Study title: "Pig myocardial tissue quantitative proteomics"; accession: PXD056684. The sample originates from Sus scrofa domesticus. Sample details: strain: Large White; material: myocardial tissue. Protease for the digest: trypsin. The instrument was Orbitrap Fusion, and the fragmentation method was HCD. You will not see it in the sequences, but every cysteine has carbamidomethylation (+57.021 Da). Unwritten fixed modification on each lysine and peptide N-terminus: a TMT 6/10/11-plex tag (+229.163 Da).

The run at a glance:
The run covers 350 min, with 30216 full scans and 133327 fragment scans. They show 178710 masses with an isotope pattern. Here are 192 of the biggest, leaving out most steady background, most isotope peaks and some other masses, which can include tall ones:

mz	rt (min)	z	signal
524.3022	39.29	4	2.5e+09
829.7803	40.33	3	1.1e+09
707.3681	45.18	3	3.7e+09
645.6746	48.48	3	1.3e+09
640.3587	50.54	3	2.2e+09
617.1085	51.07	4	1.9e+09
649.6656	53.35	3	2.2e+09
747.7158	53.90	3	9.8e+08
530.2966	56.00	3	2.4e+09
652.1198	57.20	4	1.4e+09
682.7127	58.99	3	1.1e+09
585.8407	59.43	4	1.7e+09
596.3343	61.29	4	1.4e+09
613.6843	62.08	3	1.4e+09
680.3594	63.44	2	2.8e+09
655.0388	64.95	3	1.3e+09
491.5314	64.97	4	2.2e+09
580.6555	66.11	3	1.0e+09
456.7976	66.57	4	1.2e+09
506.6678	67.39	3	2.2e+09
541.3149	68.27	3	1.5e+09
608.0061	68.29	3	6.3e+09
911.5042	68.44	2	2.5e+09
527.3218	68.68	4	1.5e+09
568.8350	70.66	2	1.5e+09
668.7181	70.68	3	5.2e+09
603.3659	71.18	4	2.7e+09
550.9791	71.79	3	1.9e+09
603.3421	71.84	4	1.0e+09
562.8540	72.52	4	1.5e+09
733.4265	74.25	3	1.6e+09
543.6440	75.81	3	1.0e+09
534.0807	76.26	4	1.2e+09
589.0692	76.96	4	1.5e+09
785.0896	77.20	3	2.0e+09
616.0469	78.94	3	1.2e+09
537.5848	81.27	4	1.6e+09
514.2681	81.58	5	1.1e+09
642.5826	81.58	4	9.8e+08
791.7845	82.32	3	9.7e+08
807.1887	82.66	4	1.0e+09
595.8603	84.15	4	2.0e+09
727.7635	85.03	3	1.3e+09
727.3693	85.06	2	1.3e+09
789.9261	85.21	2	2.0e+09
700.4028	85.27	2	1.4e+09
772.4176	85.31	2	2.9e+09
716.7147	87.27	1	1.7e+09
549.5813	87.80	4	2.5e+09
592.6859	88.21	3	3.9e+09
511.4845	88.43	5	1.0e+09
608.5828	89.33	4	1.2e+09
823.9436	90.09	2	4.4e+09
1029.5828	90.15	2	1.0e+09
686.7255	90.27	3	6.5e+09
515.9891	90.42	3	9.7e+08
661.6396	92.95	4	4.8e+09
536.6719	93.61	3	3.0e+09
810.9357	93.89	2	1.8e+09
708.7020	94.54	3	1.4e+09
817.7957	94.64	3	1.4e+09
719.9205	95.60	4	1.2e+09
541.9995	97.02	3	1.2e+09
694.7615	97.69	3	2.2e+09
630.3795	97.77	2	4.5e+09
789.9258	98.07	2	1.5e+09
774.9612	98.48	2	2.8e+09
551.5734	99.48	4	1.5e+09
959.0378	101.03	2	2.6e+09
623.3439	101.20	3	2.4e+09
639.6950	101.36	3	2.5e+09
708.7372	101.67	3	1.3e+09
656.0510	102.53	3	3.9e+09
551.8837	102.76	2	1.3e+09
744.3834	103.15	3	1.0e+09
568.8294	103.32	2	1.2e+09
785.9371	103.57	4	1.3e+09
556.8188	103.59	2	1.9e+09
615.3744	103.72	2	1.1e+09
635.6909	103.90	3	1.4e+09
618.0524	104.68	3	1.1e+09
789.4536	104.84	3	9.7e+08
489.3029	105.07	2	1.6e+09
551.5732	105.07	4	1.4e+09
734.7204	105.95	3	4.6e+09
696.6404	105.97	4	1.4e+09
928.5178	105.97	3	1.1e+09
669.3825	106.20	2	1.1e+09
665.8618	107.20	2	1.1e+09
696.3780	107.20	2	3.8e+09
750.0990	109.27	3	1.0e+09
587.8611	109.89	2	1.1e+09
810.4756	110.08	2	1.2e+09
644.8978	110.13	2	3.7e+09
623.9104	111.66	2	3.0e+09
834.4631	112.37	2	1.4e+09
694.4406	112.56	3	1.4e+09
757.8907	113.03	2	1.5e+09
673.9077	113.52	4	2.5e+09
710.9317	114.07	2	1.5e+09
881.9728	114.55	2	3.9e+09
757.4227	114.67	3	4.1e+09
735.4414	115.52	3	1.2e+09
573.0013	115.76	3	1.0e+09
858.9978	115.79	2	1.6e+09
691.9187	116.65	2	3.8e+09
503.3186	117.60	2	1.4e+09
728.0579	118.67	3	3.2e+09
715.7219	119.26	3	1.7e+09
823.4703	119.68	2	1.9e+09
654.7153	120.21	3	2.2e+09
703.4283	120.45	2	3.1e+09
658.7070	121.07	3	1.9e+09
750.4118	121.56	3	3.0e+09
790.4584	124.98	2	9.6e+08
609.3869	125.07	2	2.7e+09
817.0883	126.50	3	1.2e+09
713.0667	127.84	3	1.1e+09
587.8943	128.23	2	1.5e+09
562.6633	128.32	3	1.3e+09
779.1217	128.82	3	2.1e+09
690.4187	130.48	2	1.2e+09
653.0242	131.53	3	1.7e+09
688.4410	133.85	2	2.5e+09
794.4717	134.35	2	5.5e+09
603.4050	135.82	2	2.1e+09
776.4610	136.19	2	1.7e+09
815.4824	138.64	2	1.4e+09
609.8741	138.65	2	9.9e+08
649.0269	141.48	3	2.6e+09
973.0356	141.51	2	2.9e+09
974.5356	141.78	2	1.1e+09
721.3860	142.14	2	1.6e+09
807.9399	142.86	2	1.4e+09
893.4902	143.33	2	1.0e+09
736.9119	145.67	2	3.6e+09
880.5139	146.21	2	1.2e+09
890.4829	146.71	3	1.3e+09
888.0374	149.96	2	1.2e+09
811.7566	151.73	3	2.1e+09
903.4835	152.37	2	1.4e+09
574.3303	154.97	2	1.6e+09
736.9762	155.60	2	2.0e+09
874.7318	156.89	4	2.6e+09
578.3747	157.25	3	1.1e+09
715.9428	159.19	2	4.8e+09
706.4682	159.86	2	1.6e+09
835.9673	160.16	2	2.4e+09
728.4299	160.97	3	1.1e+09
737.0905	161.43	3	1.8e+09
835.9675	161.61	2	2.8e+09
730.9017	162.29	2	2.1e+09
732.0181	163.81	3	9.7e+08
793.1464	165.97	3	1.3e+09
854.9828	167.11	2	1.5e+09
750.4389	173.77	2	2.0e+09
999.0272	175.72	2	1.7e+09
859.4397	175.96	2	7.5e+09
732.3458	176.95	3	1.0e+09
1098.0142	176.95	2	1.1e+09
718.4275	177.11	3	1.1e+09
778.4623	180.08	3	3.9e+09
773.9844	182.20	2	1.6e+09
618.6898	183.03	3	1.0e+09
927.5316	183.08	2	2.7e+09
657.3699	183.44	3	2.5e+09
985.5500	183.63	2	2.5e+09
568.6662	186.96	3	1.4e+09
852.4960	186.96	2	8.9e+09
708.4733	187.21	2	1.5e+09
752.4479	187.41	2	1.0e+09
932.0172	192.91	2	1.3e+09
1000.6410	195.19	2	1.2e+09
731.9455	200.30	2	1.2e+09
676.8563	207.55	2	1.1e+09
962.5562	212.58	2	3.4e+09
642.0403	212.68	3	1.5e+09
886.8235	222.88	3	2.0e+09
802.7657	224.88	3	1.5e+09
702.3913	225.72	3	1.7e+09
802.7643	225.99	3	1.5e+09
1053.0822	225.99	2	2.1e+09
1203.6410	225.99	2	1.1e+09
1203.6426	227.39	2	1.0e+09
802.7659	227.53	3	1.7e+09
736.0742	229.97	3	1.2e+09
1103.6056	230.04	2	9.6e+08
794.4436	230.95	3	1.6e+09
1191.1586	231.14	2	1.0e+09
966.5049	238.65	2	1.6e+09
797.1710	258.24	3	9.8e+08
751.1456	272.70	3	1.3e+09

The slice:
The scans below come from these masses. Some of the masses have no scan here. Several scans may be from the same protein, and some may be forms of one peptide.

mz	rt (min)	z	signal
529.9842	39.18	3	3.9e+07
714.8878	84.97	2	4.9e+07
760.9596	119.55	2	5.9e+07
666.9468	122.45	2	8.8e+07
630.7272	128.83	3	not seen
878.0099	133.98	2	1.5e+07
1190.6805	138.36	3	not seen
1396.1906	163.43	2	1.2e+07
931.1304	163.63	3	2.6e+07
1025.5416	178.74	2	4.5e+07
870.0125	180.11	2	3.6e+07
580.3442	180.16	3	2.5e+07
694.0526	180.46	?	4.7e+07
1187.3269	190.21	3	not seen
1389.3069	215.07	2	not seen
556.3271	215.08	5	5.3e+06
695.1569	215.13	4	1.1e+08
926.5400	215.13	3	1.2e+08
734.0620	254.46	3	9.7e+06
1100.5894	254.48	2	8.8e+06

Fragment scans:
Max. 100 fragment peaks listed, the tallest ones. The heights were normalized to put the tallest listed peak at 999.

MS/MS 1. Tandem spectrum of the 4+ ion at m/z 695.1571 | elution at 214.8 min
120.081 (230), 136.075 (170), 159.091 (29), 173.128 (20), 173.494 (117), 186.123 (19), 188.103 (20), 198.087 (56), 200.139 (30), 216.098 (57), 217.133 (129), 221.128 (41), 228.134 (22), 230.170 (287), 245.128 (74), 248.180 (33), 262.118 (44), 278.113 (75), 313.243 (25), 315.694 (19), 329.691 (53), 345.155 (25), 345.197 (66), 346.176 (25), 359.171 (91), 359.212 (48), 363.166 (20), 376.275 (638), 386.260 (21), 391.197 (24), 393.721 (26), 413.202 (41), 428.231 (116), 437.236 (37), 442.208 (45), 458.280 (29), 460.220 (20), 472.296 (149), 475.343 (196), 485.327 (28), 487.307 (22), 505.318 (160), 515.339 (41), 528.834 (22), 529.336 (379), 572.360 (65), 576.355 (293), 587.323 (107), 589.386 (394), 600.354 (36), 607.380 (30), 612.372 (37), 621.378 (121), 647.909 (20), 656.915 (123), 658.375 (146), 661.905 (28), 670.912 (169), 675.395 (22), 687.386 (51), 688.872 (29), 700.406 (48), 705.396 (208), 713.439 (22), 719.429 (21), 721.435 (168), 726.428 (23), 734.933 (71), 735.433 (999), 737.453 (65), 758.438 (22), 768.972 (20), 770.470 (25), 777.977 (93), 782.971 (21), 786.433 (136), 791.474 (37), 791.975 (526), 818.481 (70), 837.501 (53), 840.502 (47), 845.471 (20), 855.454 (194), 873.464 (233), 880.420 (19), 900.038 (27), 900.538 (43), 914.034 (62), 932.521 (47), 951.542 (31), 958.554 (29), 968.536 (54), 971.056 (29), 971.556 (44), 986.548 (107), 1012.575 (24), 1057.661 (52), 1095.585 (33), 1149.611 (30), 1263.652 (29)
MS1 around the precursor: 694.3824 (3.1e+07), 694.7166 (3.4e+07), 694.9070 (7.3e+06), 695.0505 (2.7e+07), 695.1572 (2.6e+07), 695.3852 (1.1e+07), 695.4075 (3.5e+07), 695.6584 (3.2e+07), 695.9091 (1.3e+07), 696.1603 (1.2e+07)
Ions assigned:
ion	m/z
y1 +K	376.275
y2 +V	475.343
y3 +N	589.386
y5 +TF	837.501
y6 +N	951.542
b1 +D	345.197
b2 +I	458.280
b3 +E	587.323
b4 +I	700.406
b5 +K	1057.661
b5²⁺	529.336
b7²⁺ +PS	621.378
b8²⁺ +V	670.912
b9²⁺ +E	735.433
b10²⁺ +L	791.975
b11²⁺ +P	840.502
b12²⁺ +F	914.034
b13²⁺ +N	971.056
y3-NH3	572.360
y4-NH3	719.429
b7-H2O²⁺	612.372
b8-H2O²⁺	661.905
b9-H2O²⁺	726.428
b10-H2O²⁺	782.971
b14-H2O²⁺	1012.575
int NT-CO	188.103
int NT-H2O	198.087
int NT	216.098
int PF-CO	217.133
int PF	245.128
int FN	262.118
int FNT-H2O	345.155
int PFN	359.171
int FNT	363.166
int PSVE	413.202
int PFNT	460.220
imm(F)	120.081
tag ion	230.170
b13²⁺ M+1	971.556
Possible peptides:
- DIEIKPSVELPFNTFNVK	99%

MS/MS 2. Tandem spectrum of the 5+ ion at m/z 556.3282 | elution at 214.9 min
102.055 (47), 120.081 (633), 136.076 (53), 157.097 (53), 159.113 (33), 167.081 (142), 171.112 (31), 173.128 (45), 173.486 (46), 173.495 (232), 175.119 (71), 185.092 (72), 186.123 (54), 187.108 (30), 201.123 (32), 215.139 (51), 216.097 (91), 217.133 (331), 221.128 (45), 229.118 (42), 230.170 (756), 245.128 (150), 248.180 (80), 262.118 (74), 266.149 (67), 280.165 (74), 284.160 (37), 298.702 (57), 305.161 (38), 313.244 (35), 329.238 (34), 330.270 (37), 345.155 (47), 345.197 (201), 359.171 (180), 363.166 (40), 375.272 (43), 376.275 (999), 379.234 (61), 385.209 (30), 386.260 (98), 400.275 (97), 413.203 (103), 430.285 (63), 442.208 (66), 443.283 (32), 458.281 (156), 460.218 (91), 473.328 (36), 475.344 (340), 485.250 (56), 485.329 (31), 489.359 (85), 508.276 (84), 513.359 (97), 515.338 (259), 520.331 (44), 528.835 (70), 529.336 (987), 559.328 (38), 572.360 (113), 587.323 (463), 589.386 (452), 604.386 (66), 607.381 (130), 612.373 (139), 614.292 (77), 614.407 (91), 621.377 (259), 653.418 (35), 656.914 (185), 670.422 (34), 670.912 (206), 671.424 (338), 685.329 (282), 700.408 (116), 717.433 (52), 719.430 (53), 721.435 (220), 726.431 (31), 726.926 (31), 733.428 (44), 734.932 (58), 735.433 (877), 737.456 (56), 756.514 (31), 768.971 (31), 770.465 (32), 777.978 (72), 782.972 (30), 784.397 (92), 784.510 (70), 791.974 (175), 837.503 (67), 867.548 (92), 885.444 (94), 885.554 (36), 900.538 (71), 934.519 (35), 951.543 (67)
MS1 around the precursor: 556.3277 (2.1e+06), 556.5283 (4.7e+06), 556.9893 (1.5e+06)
Same neutral mass as scan 1, at another charge and at about the same time. Recurring here: that scan's b8²⁺, b9²⁺, b10²⁺, y1, y2, y3, y5 and y6.
Ions assigned:
ion	m/z
y1 +K	376.275
y2 +V	475.344
y3 +N	589.386
y5 +TF	837.503
y6 +N	951.543
b1 +D	345.197
b2 +I	458.281
b3 +E	587.323
b4 +I	700.408
b5²⁺ +K	529.336
b7²⁺ +PS	621.377
b8²⁺ +V	670.912
b9²⁺ +E	735.433
b10²⁺ +L	791.974
y3-NH3	572.360
y4-NH3	719.430
y6-NH3	934.519
b5-H2O²⁺	520.331
b7-H2O²⁺	612.373
b9-H2O²⁺	726.431
b9-NH3²⁺	726.926
b10-H2O²⁺	782.972
a2	430.285
a3	559.328
int PS-CO	157.097
int SV-CO	159.113
int PS-H2O	167.081
int PS	185.092
int SV	187.108
int VE-CO	201.123
int NT	216.097
int PF-CO	217.133
int VE	229.118
int PF	245.128
int FN	262.118
int PSV-H2O	266.149
int PSV	284.160
int FNT-H2O	345.155
int PFN	359.171
int FNT	363.166
int PSVE	413.203
int PFNT	460.218
imm(E)	102.055
imm(F)	120.081
tag ion	230.170
Possible peptides:
- DIEIKPSVELPFNTFNVK	99%
Likely also present: VALTGLTVAEYFR/3 at m/z 556.99, with y1 175.119, b2 400.275, y3 485.250, b3 513.359, y4 614.292, b4 614.407, b5 671.424, y5 685.329, y6 784.397, b6 784.510, y7 885.444, b7 885.554

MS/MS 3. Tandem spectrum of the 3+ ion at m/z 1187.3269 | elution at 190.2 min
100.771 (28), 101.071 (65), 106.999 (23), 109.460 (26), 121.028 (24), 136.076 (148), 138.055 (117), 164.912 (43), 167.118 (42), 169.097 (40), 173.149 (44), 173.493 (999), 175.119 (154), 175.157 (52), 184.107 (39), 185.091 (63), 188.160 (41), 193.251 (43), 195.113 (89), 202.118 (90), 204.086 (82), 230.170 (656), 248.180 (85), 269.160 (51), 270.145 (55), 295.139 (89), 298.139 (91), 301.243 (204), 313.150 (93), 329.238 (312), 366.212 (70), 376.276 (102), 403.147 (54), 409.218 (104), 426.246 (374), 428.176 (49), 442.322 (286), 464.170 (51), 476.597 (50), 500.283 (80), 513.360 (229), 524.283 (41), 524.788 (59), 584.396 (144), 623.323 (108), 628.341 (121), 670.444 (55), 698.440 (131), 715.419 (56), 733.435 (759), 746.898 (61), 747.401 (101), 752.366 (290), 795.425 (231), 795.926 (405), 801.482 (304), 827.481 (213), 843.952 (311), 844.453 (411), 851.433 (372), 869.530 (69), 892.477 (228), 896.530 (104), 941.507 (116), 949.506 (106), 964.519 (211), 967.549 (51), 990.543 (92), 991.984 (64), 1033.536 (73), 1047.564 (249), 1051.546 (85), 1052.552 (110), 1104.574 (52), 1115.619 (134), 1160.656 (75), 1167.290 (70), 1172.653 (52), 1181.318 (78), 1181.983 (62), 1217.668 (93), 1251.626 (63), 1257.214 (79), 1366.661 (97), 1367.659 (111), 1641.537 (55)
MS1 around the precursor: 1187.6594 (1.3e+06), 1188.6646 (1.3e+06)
Ions assigned:
ion	m/z
y1 +R	175.119
y4 +PPG	426.246
y7 +PPL	733.435
y9 +SE	949.506
y10²⁺ +V	524.788
y13²⁺ +PVK	801.482
y19²⁺	1115.619
y22²⁺ +IGL	1257.214
b1 +V	329.238
b2 +L	442.322
b3 +A	513.360
b4 +A	584.396
b5 +N	698.440
b6 +E	827.481
b7 +Y	990.543
b8 +G	1047.564
b9 +I	1160.656
b10 +G	1217.668
y4-NH3	409.218
a1	301.243
a5	670.444
prec-H2O³⁺	1181.318
int PAE	298.139
int PVKVSE	869.530
imm(Y)	136.076
tag ion	230.170
Possible peptides:
- VLAANEYGIGLPAETTEPVKVSEPPLPPGR	99%

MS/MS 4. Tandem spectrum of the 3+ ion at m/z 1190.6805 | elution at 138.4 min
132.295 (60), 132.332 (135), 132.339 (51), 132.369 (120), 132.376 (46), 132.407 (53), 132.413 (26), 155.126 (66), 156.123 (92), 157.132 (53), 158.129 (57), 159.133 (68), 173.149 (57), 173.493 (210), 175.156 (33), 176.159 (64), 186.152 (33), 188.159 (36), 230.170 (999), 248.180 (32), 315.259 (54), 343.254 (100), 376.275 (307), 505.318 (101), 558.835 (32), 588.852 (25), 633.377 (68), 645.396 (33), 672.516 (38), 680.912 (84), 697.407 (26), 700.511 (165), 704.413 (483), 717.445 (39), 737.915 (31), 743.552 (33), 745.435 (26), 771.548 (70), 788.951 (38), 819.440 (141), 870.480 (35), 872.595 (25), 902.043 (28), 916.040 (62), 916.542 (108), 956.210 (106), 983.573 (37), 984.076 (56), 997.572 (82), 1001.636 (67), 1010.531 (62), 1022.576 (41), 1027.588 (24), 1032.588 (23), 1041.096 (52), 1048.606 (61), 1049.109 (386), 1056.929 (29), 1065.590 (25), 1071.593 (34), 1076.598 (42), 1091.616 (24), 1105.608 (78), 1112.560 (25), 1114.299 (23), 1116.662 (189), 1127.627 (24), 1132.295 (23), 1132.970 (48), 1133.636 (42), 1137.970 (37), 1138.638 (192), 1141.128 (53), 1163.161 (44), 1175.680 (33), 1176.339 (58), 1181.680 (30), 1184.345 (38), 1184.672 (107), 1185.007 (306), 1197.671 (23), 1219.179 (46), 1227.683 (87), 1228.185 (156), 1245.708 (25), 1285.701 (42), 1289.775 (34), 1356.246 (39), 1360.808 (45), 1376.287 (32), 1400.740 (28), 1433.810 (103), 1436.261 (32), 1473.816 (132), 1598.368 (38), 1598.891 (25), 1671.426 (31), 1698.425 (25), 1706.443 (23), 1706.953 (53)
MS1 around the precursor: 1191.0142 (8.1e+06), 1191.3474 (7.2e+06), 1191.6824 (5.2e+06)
Ions assigned:
ion	m/z
y1 +K	376.275
y13²⁺	984.076
y14²⁺ +E	1048.606
y18²⁺	1227.683
y21²⁺ +SGL	1356.246
b5	745.435
b13	1473.816
b19²⁺	1141.128
y18-NH3²⁺	1219.179
prec-H2O³⁺	1184.345
prec-NH3³⁺	1184.672
tag ion	230.170
y14²⁺ M+1	1049.109
prec-NH3³⁺ M+1	1185.007
y18²⁺ M+1	1228.185
Possible peptides:
- TLEATISGLTAGEEYIFRVAAINEKGK picked at isotope +1	40%

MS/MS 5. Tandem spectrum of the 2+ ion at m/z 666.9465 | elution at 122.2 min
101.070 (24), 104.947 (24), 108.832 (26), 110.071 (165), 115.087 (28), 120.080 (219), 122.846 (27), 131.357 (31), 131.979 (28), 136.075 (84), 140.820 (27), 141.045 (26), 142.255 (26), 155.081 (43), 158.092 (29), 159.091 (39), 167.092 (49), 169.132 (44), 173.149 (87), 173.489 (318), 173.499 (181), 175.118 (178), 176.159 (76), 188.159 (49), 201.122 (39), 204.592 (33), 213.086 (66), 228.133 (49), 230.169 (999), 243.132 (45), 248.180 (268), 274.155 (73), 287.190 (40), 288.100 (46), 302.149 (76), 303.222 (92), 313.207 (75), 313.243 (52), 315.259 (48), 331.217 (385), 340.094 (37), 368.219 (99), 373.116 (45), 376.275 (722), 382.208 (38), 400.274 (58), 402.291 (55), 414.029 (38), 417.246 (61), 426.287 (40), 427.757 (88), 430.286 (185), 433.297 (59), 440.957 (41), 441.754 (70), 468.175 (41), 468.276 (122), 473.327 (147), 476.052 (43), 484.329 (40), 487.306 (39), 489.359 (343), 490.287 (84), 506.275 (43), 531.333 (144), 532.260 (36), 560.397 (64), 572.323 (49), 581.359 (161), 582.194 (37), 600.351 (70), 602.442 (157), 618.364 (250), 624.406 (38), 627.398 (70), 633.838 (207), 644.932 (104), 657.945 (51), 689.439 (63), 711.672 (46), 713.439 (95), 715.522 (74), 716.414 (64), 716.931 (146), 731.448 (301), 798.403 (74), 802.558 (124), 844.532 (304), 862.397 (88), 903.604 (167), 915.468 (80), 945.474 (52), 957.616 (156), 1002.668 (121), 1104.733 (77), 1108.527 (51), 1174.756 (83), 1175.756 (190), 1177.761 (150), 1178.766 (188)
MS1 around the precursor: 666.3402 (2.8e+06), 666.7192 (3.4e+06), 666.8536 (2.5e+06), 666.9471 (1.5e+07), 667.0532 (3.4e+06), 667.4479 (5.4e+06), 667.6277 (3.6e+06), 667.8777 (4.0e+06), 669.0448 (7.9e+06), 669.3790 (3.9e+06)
Ions assigned:
ion	m/z
y1 +K	376.275
y2 +I	489.359
y3 +I	602.442
y4 +L	715.522
y5 +S	802.558
y6 +T	903.604
y7 +V	1002.668
b1 +T	331.217
b2 +V	430.286
b3 +T	531.333
b4 +S	618.364
b5 +L	731.448
b6 +I	844.532
b7 +I	957.616
b4-H2O	600.351
b5-H2O	713.439
a1	303.222
a2	402.291
prec-H2O²⁺	657.945
tag ion	230.169
Possible peptides:
- TVTSLIIK	99%

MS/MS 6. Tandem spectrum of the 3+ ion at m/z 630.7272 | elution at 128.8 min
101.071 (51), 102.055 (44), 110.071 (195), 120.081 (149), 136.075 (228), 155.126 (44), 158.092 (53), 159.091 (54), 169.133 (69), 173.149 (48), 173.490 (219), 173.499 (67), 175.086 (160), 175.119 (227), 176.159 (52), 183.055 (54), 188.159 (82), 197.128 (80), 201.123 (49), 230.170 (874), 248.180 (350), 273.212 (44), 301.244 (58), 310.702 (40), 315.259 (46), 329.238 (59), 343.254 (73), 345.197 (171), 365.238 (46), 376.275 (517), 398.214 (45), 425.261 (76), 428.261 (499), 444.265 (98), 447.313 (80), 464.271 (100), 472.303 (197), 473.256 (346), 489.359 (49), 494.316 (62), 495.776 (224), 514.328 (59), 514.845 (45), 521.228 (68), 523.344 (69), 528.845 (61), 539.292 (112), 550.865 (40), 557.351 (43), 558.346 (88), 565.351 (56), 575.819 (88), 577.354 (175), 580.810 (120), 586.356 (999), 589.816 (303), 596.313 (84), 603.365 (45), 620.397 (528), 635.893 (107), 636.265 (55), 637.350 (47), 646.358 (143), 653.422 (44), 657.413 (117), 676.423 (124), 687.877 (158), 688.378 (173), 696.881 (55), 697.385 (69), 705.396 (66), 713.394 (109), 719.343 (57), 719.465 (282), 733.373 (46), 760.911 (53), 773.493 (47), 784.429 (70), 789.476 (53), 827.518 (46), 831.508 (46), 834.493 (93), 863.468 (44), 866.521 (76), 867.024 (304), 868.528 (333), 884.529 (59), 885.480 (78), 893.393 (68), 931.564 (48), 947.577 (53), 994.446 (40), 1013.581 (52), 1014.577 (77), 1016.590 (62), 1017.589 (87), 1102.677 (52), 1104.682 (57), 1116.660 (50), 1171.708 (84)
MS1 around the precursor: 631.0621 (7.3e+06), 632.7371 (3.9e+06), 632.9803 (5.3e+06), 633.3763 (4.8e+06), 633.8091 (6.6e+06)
Ions assigned:
ion	m/z
y1 +K	376.275
y2 +F	523.344
y3 +P	620.397
y3²⁺	310.702
y4 +V	719.465
y5 +D	834.493
y6 +I	947.577
y9²⁺ +QLK	773.493
b1 +D	345.197
b2 +Q	473.256
b4²⁺ +LK	472.303
b5²⁺ +I	528.845
b6 +D	1171.708
b6²⁺	586.356
b7²⁺ +V	635.893
y3-NH3	603.365
b6-H2O²⁺	577.354
a3	558.346
imm(Q)	101.071
imm(F)	120.081
tag ion	230.170
Possible peptides:
- DQLKIDVPFK	99%

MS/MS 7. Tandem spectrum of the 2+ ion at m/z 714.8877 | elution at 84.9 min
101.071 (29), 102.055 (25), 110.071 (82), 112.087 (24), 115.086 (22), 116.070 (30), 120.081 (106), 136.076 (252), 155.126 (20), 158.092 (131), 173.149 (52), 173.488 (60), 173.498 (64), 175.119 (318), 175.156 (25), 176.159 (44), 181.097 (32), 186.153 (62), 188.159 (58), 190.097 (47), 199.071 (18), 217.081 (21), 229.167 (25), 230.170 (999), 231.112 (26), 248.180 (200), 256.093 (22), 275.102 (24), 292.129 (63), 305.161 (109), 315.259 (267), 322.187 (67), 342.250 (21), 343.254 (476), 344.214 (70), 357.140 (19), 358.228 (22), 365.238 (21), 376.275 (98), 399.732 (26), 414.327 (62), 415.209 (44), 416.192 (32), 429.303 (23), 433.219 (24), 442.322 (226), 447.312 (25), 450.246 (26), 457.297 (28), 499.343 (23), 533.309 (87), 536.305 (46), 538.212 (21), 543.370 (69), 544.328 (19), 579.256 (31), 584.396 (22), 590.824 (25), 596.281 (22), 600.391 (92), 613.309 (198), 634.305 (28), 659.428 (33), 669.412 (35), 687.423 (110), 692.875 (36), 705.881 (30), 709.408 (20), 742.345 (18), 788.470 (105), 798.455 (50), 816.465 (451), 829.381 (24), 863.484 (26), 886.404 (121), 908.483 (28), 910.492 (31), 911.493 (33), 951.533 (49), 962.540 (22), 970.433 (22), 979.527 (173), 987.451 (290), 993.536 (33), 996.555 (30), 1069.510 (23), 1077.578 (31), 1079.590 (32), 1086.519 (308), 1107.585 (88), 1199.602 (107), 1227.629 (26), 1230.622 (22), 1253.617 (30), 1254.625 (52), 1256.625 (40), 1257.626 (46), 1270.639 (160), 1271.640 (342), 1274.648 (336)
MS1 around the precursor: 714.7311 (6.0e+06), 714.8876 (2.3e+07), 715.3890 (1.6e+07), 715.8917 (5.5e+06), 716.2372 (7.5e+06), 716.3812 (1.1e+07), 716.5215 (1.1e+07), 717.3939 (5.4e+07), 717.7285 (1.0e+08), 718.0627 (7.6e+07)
Ions assigned:
ion	m/z
y1 +R	175.119
y2 +F	322.187
y3 +Q	450.246
y4 +Y	613.309
y5 +E	742.345
y6 +S	829.381
y7 +G	886.404
y8 +T	987.451
y9 +V	1086.519
b1 +L	343.254
b2 +V	442.322
b3 +T	543.370
b4 +G	600.391
b5 +S	687.423
b6 +E	816.465
b7 +Y	979.527
b8 +Q	1107.585
y1-NH3	158.092
y2-NH3	305.161
y3-NH3	433.219
y4-NH3	596.281
y8-NH3	970.433
b5-H2O	669.412
b6-H2O	798.455
a1	315.259
a2	414.327
a5	659.428
a6	788.470
a7	951.533
a8	1079.590
prec-H2O²⁺	705.881
int SE-H2O	199.071
int SE	217.081
int YQ	292.129
imm(Q)	101.071
imm(E)	102.055
imm(R-NH3)	112.087
imm(F)	120.081
imm(Y)	136.076
tag ion	230.170
Possible peptides:
- LVTGSEYQFR	99%

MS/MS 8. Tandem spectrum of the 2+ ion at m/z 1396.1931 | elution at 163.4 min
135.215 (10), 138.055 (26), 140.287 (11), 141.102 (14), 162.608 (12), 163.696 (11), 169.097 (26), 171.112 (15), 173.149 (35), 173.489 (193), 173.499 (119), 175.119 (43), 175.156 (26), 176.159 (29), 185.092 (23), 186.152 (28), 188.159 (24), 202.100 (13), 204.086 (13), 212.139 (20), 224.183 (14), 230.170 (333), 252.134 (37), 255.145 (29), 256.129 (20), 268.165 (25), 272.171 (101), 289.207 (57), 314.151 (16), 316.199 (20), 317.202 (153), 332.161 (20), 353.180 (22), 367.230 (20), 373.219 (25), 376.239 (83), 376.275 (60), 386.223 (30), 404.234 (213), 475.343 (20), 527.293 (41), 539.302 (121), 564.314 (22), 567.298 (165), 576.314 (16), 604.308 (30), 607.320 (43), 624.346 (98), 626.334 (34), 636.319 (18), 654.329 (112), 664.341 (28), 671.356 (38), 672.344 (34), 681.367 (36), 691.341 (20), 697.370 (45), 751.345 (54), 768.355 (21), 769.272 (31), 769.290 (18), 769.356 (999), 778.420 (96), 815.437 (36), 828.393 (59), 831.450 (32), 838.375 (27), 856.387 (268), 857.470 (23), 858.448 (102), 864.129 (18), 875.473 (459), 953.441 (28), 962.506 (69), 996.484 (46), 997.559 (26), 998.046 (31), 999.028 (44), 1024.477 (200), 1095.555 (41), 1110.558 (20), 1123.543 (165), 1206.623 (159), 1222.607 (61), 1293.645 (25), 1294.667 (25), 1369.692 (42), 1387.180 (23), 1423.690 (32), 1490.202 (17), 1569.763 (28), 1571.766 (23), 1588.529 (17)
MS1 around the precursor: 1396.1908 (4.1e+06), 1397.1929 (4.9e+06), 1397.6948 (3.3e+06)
Ions assigned:
ion	m/z
y1 +R	175.119
y2 +P	272.171
y3 +T	373.219
y5 +PG	527.293
y6 +P	624.346
y7 +G	681.367
y8 +P	778.420
y9 +P	875.473
y10 +S	962.506
y12 +PF	1206.623
y13 +Y	1369.692
y15 +AE	1569.763
b1 +S	317.202
b2 +S	404.234
b3 +Y	567.298
b4 +S	654.329
b5 +D	769.356
b6 +S	856.387
b7 +P	953.441
b8 +A	1024.477
b9 +V	1123.543
b10 +V	1222.607
b11 +A	1293.645
y2-NH3	255.145
y6-NH3	607.320
y7-NH3	664.341
y9-NH3	858.448
b2-H2O	386.223
b4-H2O	636.319
b5-H2O	751.345
b6-H2O	838.375
a1	289.207
a2	376.239
a3	539.302
a4	626.334
a6	828.393
a8	996.484
a9	1095.555
prec-H2O²⁺	1387.180
int PA-CO	141.102
int PA	169.097
int AV	171.112
int SP	185.092
int PPG	252.134
int SPA	256.129
int PAV	268.165
int PFS-H2O	314.151
int PFS	332.161
int PPGT	353.180
tag ion	230.170
Possible peptides:
- SSYSDSPAVVAEYPFSPPGPPGTPR	99%

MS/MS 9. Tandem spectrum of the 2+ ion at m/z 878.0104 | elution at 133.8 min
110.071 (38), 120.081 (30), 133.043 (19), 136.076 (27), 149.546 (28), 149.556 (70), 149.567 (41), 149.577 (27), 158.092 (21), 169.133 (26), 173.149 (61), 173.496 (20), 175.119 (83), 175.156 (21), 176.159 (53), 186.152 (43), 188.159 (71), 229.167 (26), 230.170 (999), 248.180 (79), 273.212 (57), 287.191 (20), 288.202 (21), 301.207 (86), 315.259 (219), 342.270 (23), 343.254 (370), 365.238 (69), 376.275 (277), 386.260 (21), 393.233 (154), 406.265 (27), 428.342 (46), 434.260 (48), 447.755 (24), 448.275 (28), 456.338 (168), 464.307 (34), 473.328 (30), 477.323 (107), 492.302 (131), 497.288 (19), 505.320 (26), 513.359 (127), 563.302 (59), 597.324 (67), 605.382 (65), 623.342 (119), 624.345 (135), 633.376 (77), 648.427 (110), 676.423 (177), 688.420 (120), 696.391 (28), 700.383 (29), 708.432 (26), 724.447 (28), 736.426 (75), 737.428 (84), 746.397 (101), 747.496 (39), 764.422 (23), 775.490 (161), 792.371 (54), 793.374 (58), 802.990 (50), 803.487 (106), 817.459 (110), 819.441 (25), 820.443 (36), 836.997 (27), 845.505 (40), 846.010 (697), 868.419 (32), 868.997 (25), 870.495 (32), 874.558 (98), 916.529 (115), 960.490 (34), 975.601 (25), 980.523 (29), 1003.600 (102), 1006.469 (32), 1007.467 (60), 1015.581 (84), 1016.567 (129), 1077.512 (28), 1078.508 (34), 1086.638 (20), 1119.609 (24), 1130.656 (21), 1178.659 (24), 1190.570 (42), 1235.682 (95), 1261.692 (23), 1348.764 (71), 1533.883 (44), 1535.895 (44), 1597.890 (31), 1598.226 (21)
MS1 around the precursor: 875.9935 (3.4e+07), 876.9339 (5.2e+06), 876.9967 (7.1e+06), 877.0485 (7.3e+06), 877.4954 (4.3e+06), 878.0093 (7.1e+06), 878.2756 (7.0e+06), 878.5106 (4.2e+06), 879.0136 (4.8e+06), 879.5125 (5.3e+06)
Ions assigned:
ion	m/z
y1 +K	376.275
y2 +T	477.323
y3 +Q	605.382
y6 +VEM(ox)	980.523
b1 +I	343.254
b2 +I	456.338
b3 +G	513.359
b4 +Y	676.423
b5 +V	775.490
b6 +V	874.558
b7 +E	1003.600
y4-CH4SO	688.420
y5-CH4SO	817.459
y6-CH4SO	916.529
y8-CH4SO	1178.659
y9-CH4SO	1235.682
y10-CH4SO	1348.764
b8-CH4SO	1086.638
a1	315.259
a2	428.342
a4	648.427
a5	747.496
a7	975.601
prec-CH4SO²⁺	846.010
prec-H2O²⁺	868.997
imm(Y)	136.076
tag ion	230.170
Possible peptides:
- IIGYVVEM(ox)QTK	99%

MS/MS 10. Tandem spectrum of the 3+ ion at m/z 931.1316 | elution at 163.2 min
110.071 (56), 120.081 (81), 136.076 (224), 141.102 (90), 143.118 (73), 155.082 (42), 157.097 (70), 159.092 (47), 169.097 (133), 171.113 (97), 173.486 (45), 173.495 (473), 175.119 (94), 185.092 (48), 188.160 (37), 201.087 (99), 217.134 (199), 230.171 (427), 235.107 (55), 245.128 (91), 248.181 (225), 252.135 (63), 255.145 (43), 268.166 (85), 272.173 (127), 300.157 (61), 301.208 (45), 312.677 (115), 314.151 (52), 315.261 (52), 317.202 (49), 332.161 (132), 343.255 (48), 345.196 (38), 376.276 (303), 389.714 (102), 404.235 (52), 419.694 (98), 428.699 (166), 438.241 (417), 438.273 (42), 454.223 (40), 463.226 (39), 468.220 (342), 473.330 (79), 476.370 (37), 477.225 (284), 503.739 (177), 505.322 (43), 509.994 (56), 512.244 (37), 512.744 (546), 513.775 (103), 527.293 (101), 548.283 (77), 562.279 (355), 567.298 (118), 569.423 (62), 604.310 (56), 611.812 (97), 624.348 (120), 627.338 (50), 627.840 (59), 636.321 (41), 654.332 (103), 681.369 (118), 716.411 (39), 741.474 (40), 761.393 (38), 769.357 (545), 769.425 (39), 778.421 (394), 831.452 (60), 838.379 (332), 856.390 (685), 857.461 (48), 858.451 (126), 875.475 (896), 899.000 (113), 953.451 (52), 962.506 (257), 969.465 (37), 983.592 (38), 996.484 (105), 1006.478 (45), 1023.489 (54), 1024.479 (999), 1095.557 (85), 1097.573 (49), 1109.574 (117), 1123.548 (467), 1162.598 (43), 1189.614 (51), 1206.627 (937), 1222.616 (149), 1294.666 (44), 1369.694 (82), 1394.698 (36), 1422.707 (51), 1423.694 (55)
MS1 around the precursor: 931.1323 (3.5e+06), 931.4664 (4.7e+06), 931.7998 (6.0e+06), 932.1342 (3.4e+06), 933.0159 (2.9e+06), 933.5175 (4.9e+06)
Same neutral mass as scan 8, in a different charge state and at about the same time. Recurring here: that scan's y5, y6, y7, y8, y9, y10, y12 and y13.
Ions assigned:
ion	m/z
y1 +R	175.119
y2 +P	272.173
y5 +PGT	527.293
y6 +P	624.348
y6²⁺	312.677
y7 +G	681.369
y8 +P	778.421
y8²⁺	389.714
y9 +P	875.475
y9²⁺	438.241
y10 +S	962.506
y11 +F	1109.574
y12 +P	1206.627
y13 +Y	1369.694
b1 +S	317.202
b2 +S	404.235
b3 +Y	567.298
b4 +S	654.332
b5 +D	769.357
b6 +S	856.390
b7 +P	953.451
b8 +A	1024.479
b9 +V	1123.548
b10 +V	1222.616
b12 +AE	1422.707
y2-NH3	255.145
y8-NH3	761.393
y9-H2O	857.461
y9-NH3	858.451
b4-H2O	636.321
b6-H2O	838.379
b8-H2O	1006.478
a8	996.484
a9	1095.557
a12	1394.698
int PA-CO	141.102
int AV-CO	143.118
int PG	155.082
int SP-CO	157.097
int PA	169.097
int AV	171.113
int SP	185.092
int AE	201.087
int PF-CO	217.134
int FS	235.107
int PF	245.128
int PPG	252.135
int PAV	268.166
int VAE	300.157
int PFS-H2O	314.151
int PFS	332.161
int PAVVA	438.273
imm(F)	120.081
imm(Y)	136.076
tag ion	230.171
Possible peptides:
- SSYSDSPAVVAEYPFSPPGPPGTPR	99%

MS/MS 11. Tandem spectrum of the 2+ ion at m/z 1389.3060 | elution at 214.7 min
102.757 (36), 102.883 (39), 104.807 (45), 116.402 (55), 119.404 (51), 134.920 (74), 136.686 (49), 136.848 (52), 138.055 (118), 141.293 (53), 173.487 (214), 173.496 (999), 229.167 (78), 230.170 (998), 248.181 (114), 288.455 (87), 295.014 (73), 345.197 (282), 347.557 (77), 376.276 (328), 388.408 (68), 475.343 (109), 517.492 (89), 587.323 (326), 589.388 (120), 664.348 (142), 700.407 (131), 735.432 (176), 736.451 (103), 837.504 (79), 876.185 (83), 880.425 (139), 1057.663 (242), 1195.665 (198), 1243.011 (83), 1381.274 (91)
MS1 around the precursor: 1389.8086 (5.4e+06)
The same neutral mass as scan 1, at another charge and at about the same time. Shared peaks include that scan's b3, b4, b5, b9²⁺, y1, y2, y3 and y5.
Ions assigned:
ion	m/z
y1 +K	376.276
y2 +V	475.343
y3 +N	589.388
y4 +F	736.451
y5 +T	837.504
y8 +PFN	1195.665
b1 +D	345.197
b3 +IE	587.323
b4 +I	700.407
b5 +K	1057.663
b9²⁺	735.432
tag ion	230.170
Possible peptides:
- DIEIKPSVELPFNTFNVK	99%

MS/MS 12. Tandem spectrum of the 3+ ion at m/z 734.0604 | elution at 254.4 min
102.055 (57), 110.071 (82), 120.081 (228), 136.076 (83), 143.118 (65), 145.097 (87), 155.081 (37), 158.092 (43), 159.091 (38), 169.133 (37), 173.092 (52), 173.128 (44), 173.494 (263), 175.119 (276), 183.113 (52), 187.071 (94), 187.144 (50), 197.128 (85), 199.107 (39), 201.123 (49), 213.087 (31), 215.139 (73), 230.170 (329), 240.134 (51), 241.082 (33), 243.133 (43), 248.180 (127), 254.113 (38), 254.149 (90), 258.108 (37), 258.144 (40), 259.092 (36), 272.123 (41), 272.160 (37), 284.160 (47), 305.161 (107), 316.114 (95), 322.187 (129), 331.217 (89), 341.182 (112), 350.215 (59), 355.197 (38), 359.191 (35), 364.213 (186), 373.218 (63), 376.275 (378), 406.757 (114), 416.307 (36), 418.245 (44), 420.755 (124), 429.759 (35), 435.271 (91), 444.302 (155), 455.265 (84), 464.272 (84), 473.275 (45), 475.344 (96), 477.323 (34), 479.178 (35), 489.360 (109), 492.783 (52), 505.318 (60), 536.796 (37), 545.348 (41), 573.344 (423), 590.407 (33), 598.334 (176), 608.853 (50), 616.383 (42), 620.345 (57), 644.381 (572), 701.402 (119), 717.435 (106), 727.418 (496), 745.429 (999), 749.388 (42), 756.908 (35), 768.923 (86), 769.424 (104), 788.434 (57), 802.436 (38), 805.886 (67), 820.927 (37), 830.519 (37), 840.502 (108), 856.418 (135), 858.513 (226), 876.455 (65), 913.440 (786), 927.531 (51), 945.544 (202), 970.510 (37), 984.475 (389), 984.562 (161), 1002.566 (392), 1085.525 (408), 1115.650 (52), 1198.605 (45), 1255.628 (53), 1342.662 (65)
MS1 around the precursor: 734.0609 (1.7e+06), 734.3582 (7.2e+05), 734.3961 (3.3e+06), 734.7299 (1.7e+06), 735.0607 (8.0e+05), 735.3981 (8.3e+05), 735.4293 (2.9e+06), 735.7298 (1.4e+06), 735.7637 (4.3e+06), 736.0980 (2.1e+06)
Ions assigned:
ion	m/z
y1 +R	175.119
y2 +F	322.187
y3 +I	435.271
y4 +Y	598.334
y6 +EE	856.418
y7 +G	913.440
y8 +A	984.475
y9 +T	1085.525
y10 +L	1198.605
y11 +G	1255.628
y12 +S	1342.662
b1 +T	331.217
b2 +L	444.302
b3 +E	573.344
b4 +A	644.381
b5 +T	745.429
b6 +I	858.513
b7 +S	945.544
b8 +G	1002.566
b9 +L	1115.650
y1-NH3	158.092
y2-NH3	305.161
y3-NH3	418.245
b5-H2O	727.418
b6-H2O	840.502
b7-H2O	927.531
b8-H2O	984.562
a2	416.307
a3	545.348
a4	616.383
a5	717.435
a6	830.519
int AT-CO	145.097
int AT-H2O	155.081
int AT	173.092
int IS-CO	173.128
int IS-H2O	183.113
int GE	187.071
int TI-CO	187.144
int TI-H2O	197.128
int IS	201.123
int TI	215.139
int ISG-H2O	240.134
int EE-H2O	241.082
int LE	243.133
int GLT-H2O	254.149
int AGE	258.108
int ISG	258.144
int EE	259.092
int GLT	272.160
int GEE	316.114
int TISG	359.191
int GEEY	479.178
imm(E)	102.055
imm(F)	120.081
imm(Y)	136.076
tag ion	230.170
Possible peptides:
- TLEATISGLTAGEEYIFR	99%

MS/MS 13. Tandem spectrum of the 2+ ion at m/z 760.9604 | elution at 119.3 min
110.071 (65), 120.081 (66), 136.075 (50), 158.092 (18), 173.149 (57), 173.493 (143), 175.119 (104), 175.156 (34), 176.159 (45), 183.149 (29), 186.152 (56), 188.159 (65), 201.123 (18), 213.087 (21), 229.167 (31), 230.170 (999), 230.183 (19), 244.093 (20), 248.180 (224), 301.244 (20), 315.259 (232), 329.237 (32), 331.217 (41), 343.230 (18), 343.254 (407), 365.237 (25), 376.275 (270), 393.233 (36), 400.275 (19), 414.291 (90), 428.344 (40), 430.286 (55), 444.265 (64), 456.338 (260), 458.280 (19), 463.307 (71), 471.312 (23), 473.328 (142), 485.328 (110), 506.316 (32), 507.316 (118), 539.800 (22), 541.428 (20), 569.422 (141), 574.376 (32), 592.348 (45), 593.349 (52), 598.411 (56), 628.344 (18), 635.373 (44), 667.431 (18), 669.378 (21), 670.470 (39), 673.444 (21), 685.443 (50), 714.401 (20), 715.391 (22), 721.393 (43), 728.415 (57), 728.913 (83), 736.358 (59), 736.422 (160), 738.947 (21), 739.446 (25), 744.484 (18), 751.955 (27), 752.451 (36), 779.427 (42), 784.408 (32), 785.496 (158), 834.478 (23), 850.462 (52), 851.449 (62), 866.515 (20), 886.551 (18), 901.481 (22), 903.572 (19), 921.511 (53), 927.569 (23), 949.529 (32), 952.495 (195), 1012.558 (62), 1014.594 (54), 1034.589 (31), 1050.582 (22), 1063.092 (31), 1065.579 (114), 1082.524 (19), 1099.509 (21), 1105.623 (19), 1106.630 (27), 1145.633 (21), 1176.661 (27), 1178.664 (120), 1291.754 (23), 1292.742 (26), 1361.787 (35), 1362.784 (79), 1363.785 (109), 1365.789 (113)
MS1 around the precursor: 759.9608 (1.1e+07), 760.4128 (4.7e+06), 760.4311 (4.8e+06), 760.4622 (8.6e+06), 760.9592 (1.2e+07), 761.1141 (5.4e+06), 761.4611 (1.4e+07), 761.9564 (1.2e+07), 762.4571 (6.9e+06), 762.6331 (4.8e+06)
Ions assigned:
ion	m/z
y1 +K	376.275
y2 +M	507.316
y3 +Q	635.373
y4 +T	736.422
y5 +D	851.449
y6 +T	952.495
y7 +I	1065.579
y8 +L	1178.664
b1 +I	343.254
b2 +L	456.338
b3 +I	569.422
b4 +T	670.470
b5 +D	785.496
b6 +T	886.551
b7 +Q	1014.594
b8 +M	1145.633
a1	315.259
a2	428.344
a3	541.428
prec-H2O²⁺	751.955
prec-NH3²⁺	752.451
tag ion	230.170
Possible peptides:
- ILITDTQMK	99%
Likely also present: LAALSIEESK/2 at m/z 759.96, with b2 414.291, y2 463.307, b3 485.328, y3 592.348, b4 598.411, b5 685.443, y4 721.393, y5 834.478, y6 921.511, b7 927.569, y7 1034.589, y8 1105.623, y9 1176.661

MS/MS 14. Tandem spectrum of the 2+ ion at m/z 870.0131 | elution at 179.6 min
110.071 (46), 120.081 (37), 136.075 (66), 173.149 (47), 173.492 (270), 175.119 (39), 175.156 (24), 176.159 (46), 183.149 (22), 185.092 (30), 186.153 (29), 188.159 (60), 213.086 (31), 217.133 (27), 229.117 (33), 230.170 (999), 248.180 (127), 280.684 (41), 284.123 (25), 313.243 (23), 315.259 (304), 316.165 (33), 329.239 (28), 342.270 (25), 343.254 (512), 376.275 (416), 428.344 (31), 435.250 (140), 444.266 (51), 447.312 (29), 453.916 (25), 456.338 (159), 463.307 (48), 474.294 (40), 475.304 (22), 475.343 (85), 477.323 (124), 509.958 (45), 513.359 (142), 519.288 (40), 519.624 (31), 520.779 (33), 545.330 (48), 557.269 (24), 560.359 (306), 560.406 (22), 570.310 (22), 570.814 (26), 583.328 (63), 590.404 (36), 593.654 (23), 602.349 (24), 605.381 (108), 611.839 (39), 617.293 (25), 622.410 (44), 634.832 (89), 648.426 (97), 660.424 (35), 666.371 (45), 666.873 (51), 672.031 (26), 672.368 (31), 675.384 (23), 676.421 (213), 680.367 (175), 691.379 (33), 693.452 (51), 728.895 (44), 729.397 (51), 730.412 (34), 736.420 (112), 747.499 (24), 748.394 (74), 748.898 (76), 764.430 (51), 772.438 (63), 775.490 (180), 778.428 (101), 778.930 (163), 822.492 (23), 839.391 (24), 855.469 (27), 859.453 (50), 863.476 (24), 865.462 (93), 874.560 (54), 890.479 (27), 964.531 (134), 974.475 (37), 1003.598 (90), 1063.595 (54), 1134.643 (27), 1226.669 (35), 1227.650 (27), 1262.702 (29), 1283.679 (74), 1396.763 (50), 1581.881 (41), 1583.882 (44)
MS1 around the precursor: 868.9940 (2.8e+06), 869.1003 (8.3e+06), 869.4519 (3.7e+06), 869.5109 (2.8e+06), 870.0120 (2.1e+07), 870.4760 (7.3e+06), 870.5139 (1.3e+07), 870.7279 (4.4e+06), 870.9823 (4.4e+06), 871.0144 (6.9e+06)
Compared with scan 9, this peptide measures about 15.99 Da lighter. The peaks in common include that scan's b3, b4, b5, b6, b7, y1, y2 and y3. Shifted by that mass: that scan's y6 to 964.531.
Ions assigned:
ion	m/z
y1 +K	376.275
y2 +T	477.323
y3 +Q	605.381
y4 +M	736.420
y5 +E	865.462
y6 +V	964.531
y7 +V	1063.595
y8 +Y	1226.669
y9 +G	1283.679
y10 +I	1396.763
b1 +I	343.254
b2 +I	456.338
b3 +G	513.359
b4 +Y	676.421
b5 +V	775.490
b6 +V	874.560
b7 +E	1003.598
b8 +M	1134.643
b9 +Q	1262.702
a1	315.259
a2	428.344
a4	648.426
a5	747.499
imm(Y)	136.075
tag ion	230.170
Possible peptides:
- IIGYVVEMQTK	99%
Likely also present: LMAGQEDSNGCINYEAFVK/3 at m/z 868.76, with b2 474.294, y2 475.343, b3 545.330, b4 602.349, y3 622.410, y4 693.452, b5 730.412, y5 822.492, b6 859.453, b7 974.475

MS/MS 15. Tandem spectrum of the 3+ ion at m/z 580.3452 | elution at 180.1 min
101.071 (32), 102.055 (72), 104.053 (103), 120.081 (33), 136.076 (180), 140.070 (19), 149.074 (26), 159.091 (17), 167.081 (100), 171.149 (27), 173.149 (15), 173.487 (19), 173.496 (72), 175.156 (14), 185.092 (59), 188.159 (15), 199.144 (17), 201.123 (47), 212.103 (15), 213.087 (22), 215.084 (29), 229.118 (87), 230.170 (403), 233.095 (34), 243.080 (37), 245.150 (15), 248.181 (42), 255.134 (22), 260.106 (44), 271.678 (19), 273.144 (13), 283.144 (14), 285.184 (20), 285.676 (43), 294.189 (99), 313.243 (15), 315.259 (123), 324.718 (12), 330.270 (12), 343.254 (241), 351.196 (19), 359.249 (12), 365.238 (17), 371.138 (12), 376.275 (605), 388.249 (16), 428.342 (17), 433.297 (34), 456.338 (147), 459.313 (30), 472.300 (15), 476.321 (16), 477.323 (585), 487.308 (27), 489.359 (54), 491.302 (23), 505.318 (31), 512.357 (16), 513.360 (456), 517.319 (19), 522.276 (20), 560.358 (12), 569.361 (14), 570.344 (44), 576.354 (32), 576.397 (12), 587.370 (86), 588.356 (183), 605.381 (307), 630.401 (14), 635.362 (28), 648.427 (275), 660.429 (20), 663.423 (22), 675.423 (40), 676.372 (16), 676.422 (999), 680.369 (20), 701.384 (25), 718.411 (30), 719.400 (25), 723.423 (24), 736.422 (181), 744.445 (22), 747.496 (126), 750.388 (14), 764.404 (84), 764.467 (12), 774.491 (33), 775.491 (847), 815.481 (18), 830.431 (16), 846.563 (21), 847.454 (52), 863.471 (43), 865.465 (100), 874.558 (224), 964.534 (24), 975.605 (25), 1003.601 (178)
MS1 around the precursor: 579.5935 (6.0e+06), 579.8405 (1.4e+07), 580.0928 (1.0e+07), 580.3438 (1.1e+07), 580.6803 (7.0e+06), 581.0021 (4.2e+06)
Same neutral mass as scan 14, at another charge. Shared peaks include scan 14's b6, b7, y1, y2, y3, y4, y5 and y6.
Ions assigned:
ion	m/z
y1 +K	376.275
y2 +T	477.323
y3 +Q	605.381
y4 +M	736.422
y5 +E	865.465
y6 +V	964.534
b1 +I	343.254
b2 +I	456.338
b3 +G	513.360
b4 +Y	676.422
b5 +V	775.491
b6 +V	874.558
b7 +E	1003.601
y1-NH3	359.249
y2-H2O	459.313
y3-H2O	587.370
y3-NH3	588.356
y3-H2O²⁺	294.189
y4-H2O	718.411
y4-NH3	719.400
y5-H2O	847.454
a1	315.259
a2	428.342
a4	648.427
a5	747.496
a6	846.563
a7	975.605
int VV-CO	171.149
int VV	199.144
int VE-CO	201.123
int VE	229.118
int MQ	260.106
imm(Q)	101.071
imm(E)	102.055
imm(M)	104.053
imm(Y)	136.076
tag ion	230.170
Possible peptides:
- IIGYVVEMQTK	99%

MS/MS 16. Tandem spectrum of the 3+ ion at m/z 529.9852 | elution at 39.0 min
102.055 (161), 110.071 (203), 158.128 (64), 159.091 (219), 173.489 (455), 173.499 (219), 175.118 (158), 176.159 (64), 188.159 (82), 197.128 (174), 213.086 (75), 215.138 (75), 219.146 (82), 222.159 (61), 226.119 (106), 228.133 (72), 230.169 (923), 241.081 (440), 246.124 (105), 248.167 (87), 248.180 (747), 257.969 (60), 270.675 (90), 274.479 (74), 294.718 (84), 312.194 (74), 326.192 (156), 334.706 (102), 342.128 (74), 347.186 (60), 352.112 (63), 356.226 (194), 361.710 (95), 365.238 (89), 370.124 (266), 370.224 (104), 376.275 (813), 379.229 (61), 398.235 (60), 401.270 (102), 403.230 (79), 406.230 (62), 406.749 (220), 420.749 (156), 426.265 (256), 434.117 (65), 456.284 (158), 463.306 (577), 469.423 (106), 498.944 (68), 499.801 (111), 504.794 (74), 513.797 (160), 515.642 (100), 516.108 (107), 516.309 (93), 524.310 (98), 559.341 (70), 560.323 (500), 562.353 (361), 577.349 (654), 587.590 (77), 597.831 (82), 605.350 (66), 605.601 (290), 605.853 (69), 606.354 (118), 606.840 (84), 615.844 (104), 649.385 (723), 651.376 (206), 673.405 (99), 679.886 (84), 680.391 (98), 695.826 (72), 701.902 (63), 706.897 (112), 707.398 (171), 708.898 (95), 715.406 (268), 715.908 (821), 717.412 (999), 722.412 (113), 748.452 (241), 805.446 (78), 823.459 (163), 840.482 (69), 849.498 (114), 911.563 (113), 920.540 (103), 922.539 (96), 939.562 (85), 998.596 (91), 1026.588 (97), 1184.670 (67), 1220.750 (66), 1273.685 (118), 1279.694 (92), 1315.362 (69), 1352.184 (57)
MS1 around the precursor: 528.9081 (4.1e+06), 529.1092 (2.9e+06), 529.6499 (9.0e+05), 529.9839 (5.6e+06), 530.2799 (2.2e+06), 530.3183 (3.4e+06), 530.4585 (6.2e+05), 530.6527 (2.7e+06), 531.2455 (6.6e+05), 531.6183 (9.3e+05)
Ions assigned:
ion	m/z
y1 +K	376.275
y2 +W	562.353
y3 +S	649.385
y4 +V	748.452
y5 +T	849.498
y6 +A	920.540
y9²⁺ +RPQ	651.376
b3²⁺ +GRP	270.675
b4²⁺ +Q	334.706
b5²⁺ +A	370.224
b6 +T	840.482
b6²⁺	420.749
b7 +V	939.562
b8 +S	1026.588
b8²⁺	513.797
b9²⁺ +W	606.840
b2-NH3	426.265
b4-NH3²⁺	326.192
b5-NH3	722.412
b5-NH3²⁺	361.710
b6-NH3	823.459
b7-NH3	922.539
b8-H2O²⁺	504.794
b9-H2O²⁺	597.831
a7	911.563
a8	998.596
prec-NH3³⁺	524.310
imm(W)	159.091
tag ion	230.169
Possible peptides:
- GRPQATVSWK	99%

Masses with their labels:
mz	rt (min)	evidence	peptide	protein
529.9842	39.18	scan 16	GRPQATVSWK	Titin (A0A8D1CN76)
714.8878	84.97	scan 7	LVTGSEYQFR	Titin (A0A8D1CN76)
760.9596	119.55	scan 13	ILITDTQMK	Titin (A0A8D1CN76)
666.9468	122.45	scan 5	TVTSLIIK	Titin (A0A8D1CN76)
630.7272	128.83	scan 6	DQLKIDVPFK	Titin (A0A8D1CN76)
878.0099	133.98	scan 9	IIGYVVEM(ox)QTK	Titin (A0A8D1CN76)
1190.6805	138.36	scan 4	TLEATISGLTAGEEYIFRVAAINEKGK picked at isotope +1 (only a guess)	Titin (A0A8D1CN76), if the peptide is right
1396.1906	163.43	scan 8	SSYSDSPAVVAEYPFSPPGPPGTPR	Titin (A0A8D1CN76)
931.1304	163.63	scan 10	SSYSDSPAVVAEYPFSPPGPPGTPR	Titin (A0A8D1CN76)
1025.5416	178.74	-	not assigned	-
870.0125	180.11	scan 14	IIGYVVEMQTK	Titin (A0A8D1CN76)
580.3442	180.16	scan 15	IIGYVVEMQTK	Titin (A0A8D1CN76)
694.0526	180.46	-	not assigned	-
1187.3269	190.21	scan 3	VLAANEYGIGLPAETTEPVKVSEPPLPPGR	Titin (A0A8D1CN76)
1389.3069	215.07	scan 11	DIEIKPSVELPFNTFNVK	Titin (A0A8D1CN76)
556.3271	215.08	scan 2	DIEIKPSVELPFNTFNVK	Titin (A0A8D1CN76)
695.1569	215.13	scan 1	DIEIKPSVELPFNTFNVK	Titin (A0A8D1CN76)
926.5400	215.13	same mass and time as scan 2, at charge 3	DIEIKPSVELPFNTFNVK	Titin (A0A8D1CN76)
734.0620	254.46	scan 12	TLEATISGLTAGEEYIFR	Titin (A0A8D1CN76)
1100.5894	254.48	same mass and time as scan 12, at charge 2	TLEATISGLTAGEEYIFR	Titin (A0A8D1CN76)

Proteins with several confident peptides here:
- Scans 1, 2, 3, 5, 6, 7, 8, 9, 10, 11, 12, 13, 14, 15 and 16: 10 peptides of Titin (A0A8D1CN76). These scans cover residues 18869-18898, 18924-18934, 18947-18964, 18987-19004, 19007-19026, 19045-19052, 19148-19157, 19167-19191 and 19236-19244 of its 27023 residues. Scan 4 may belong here too.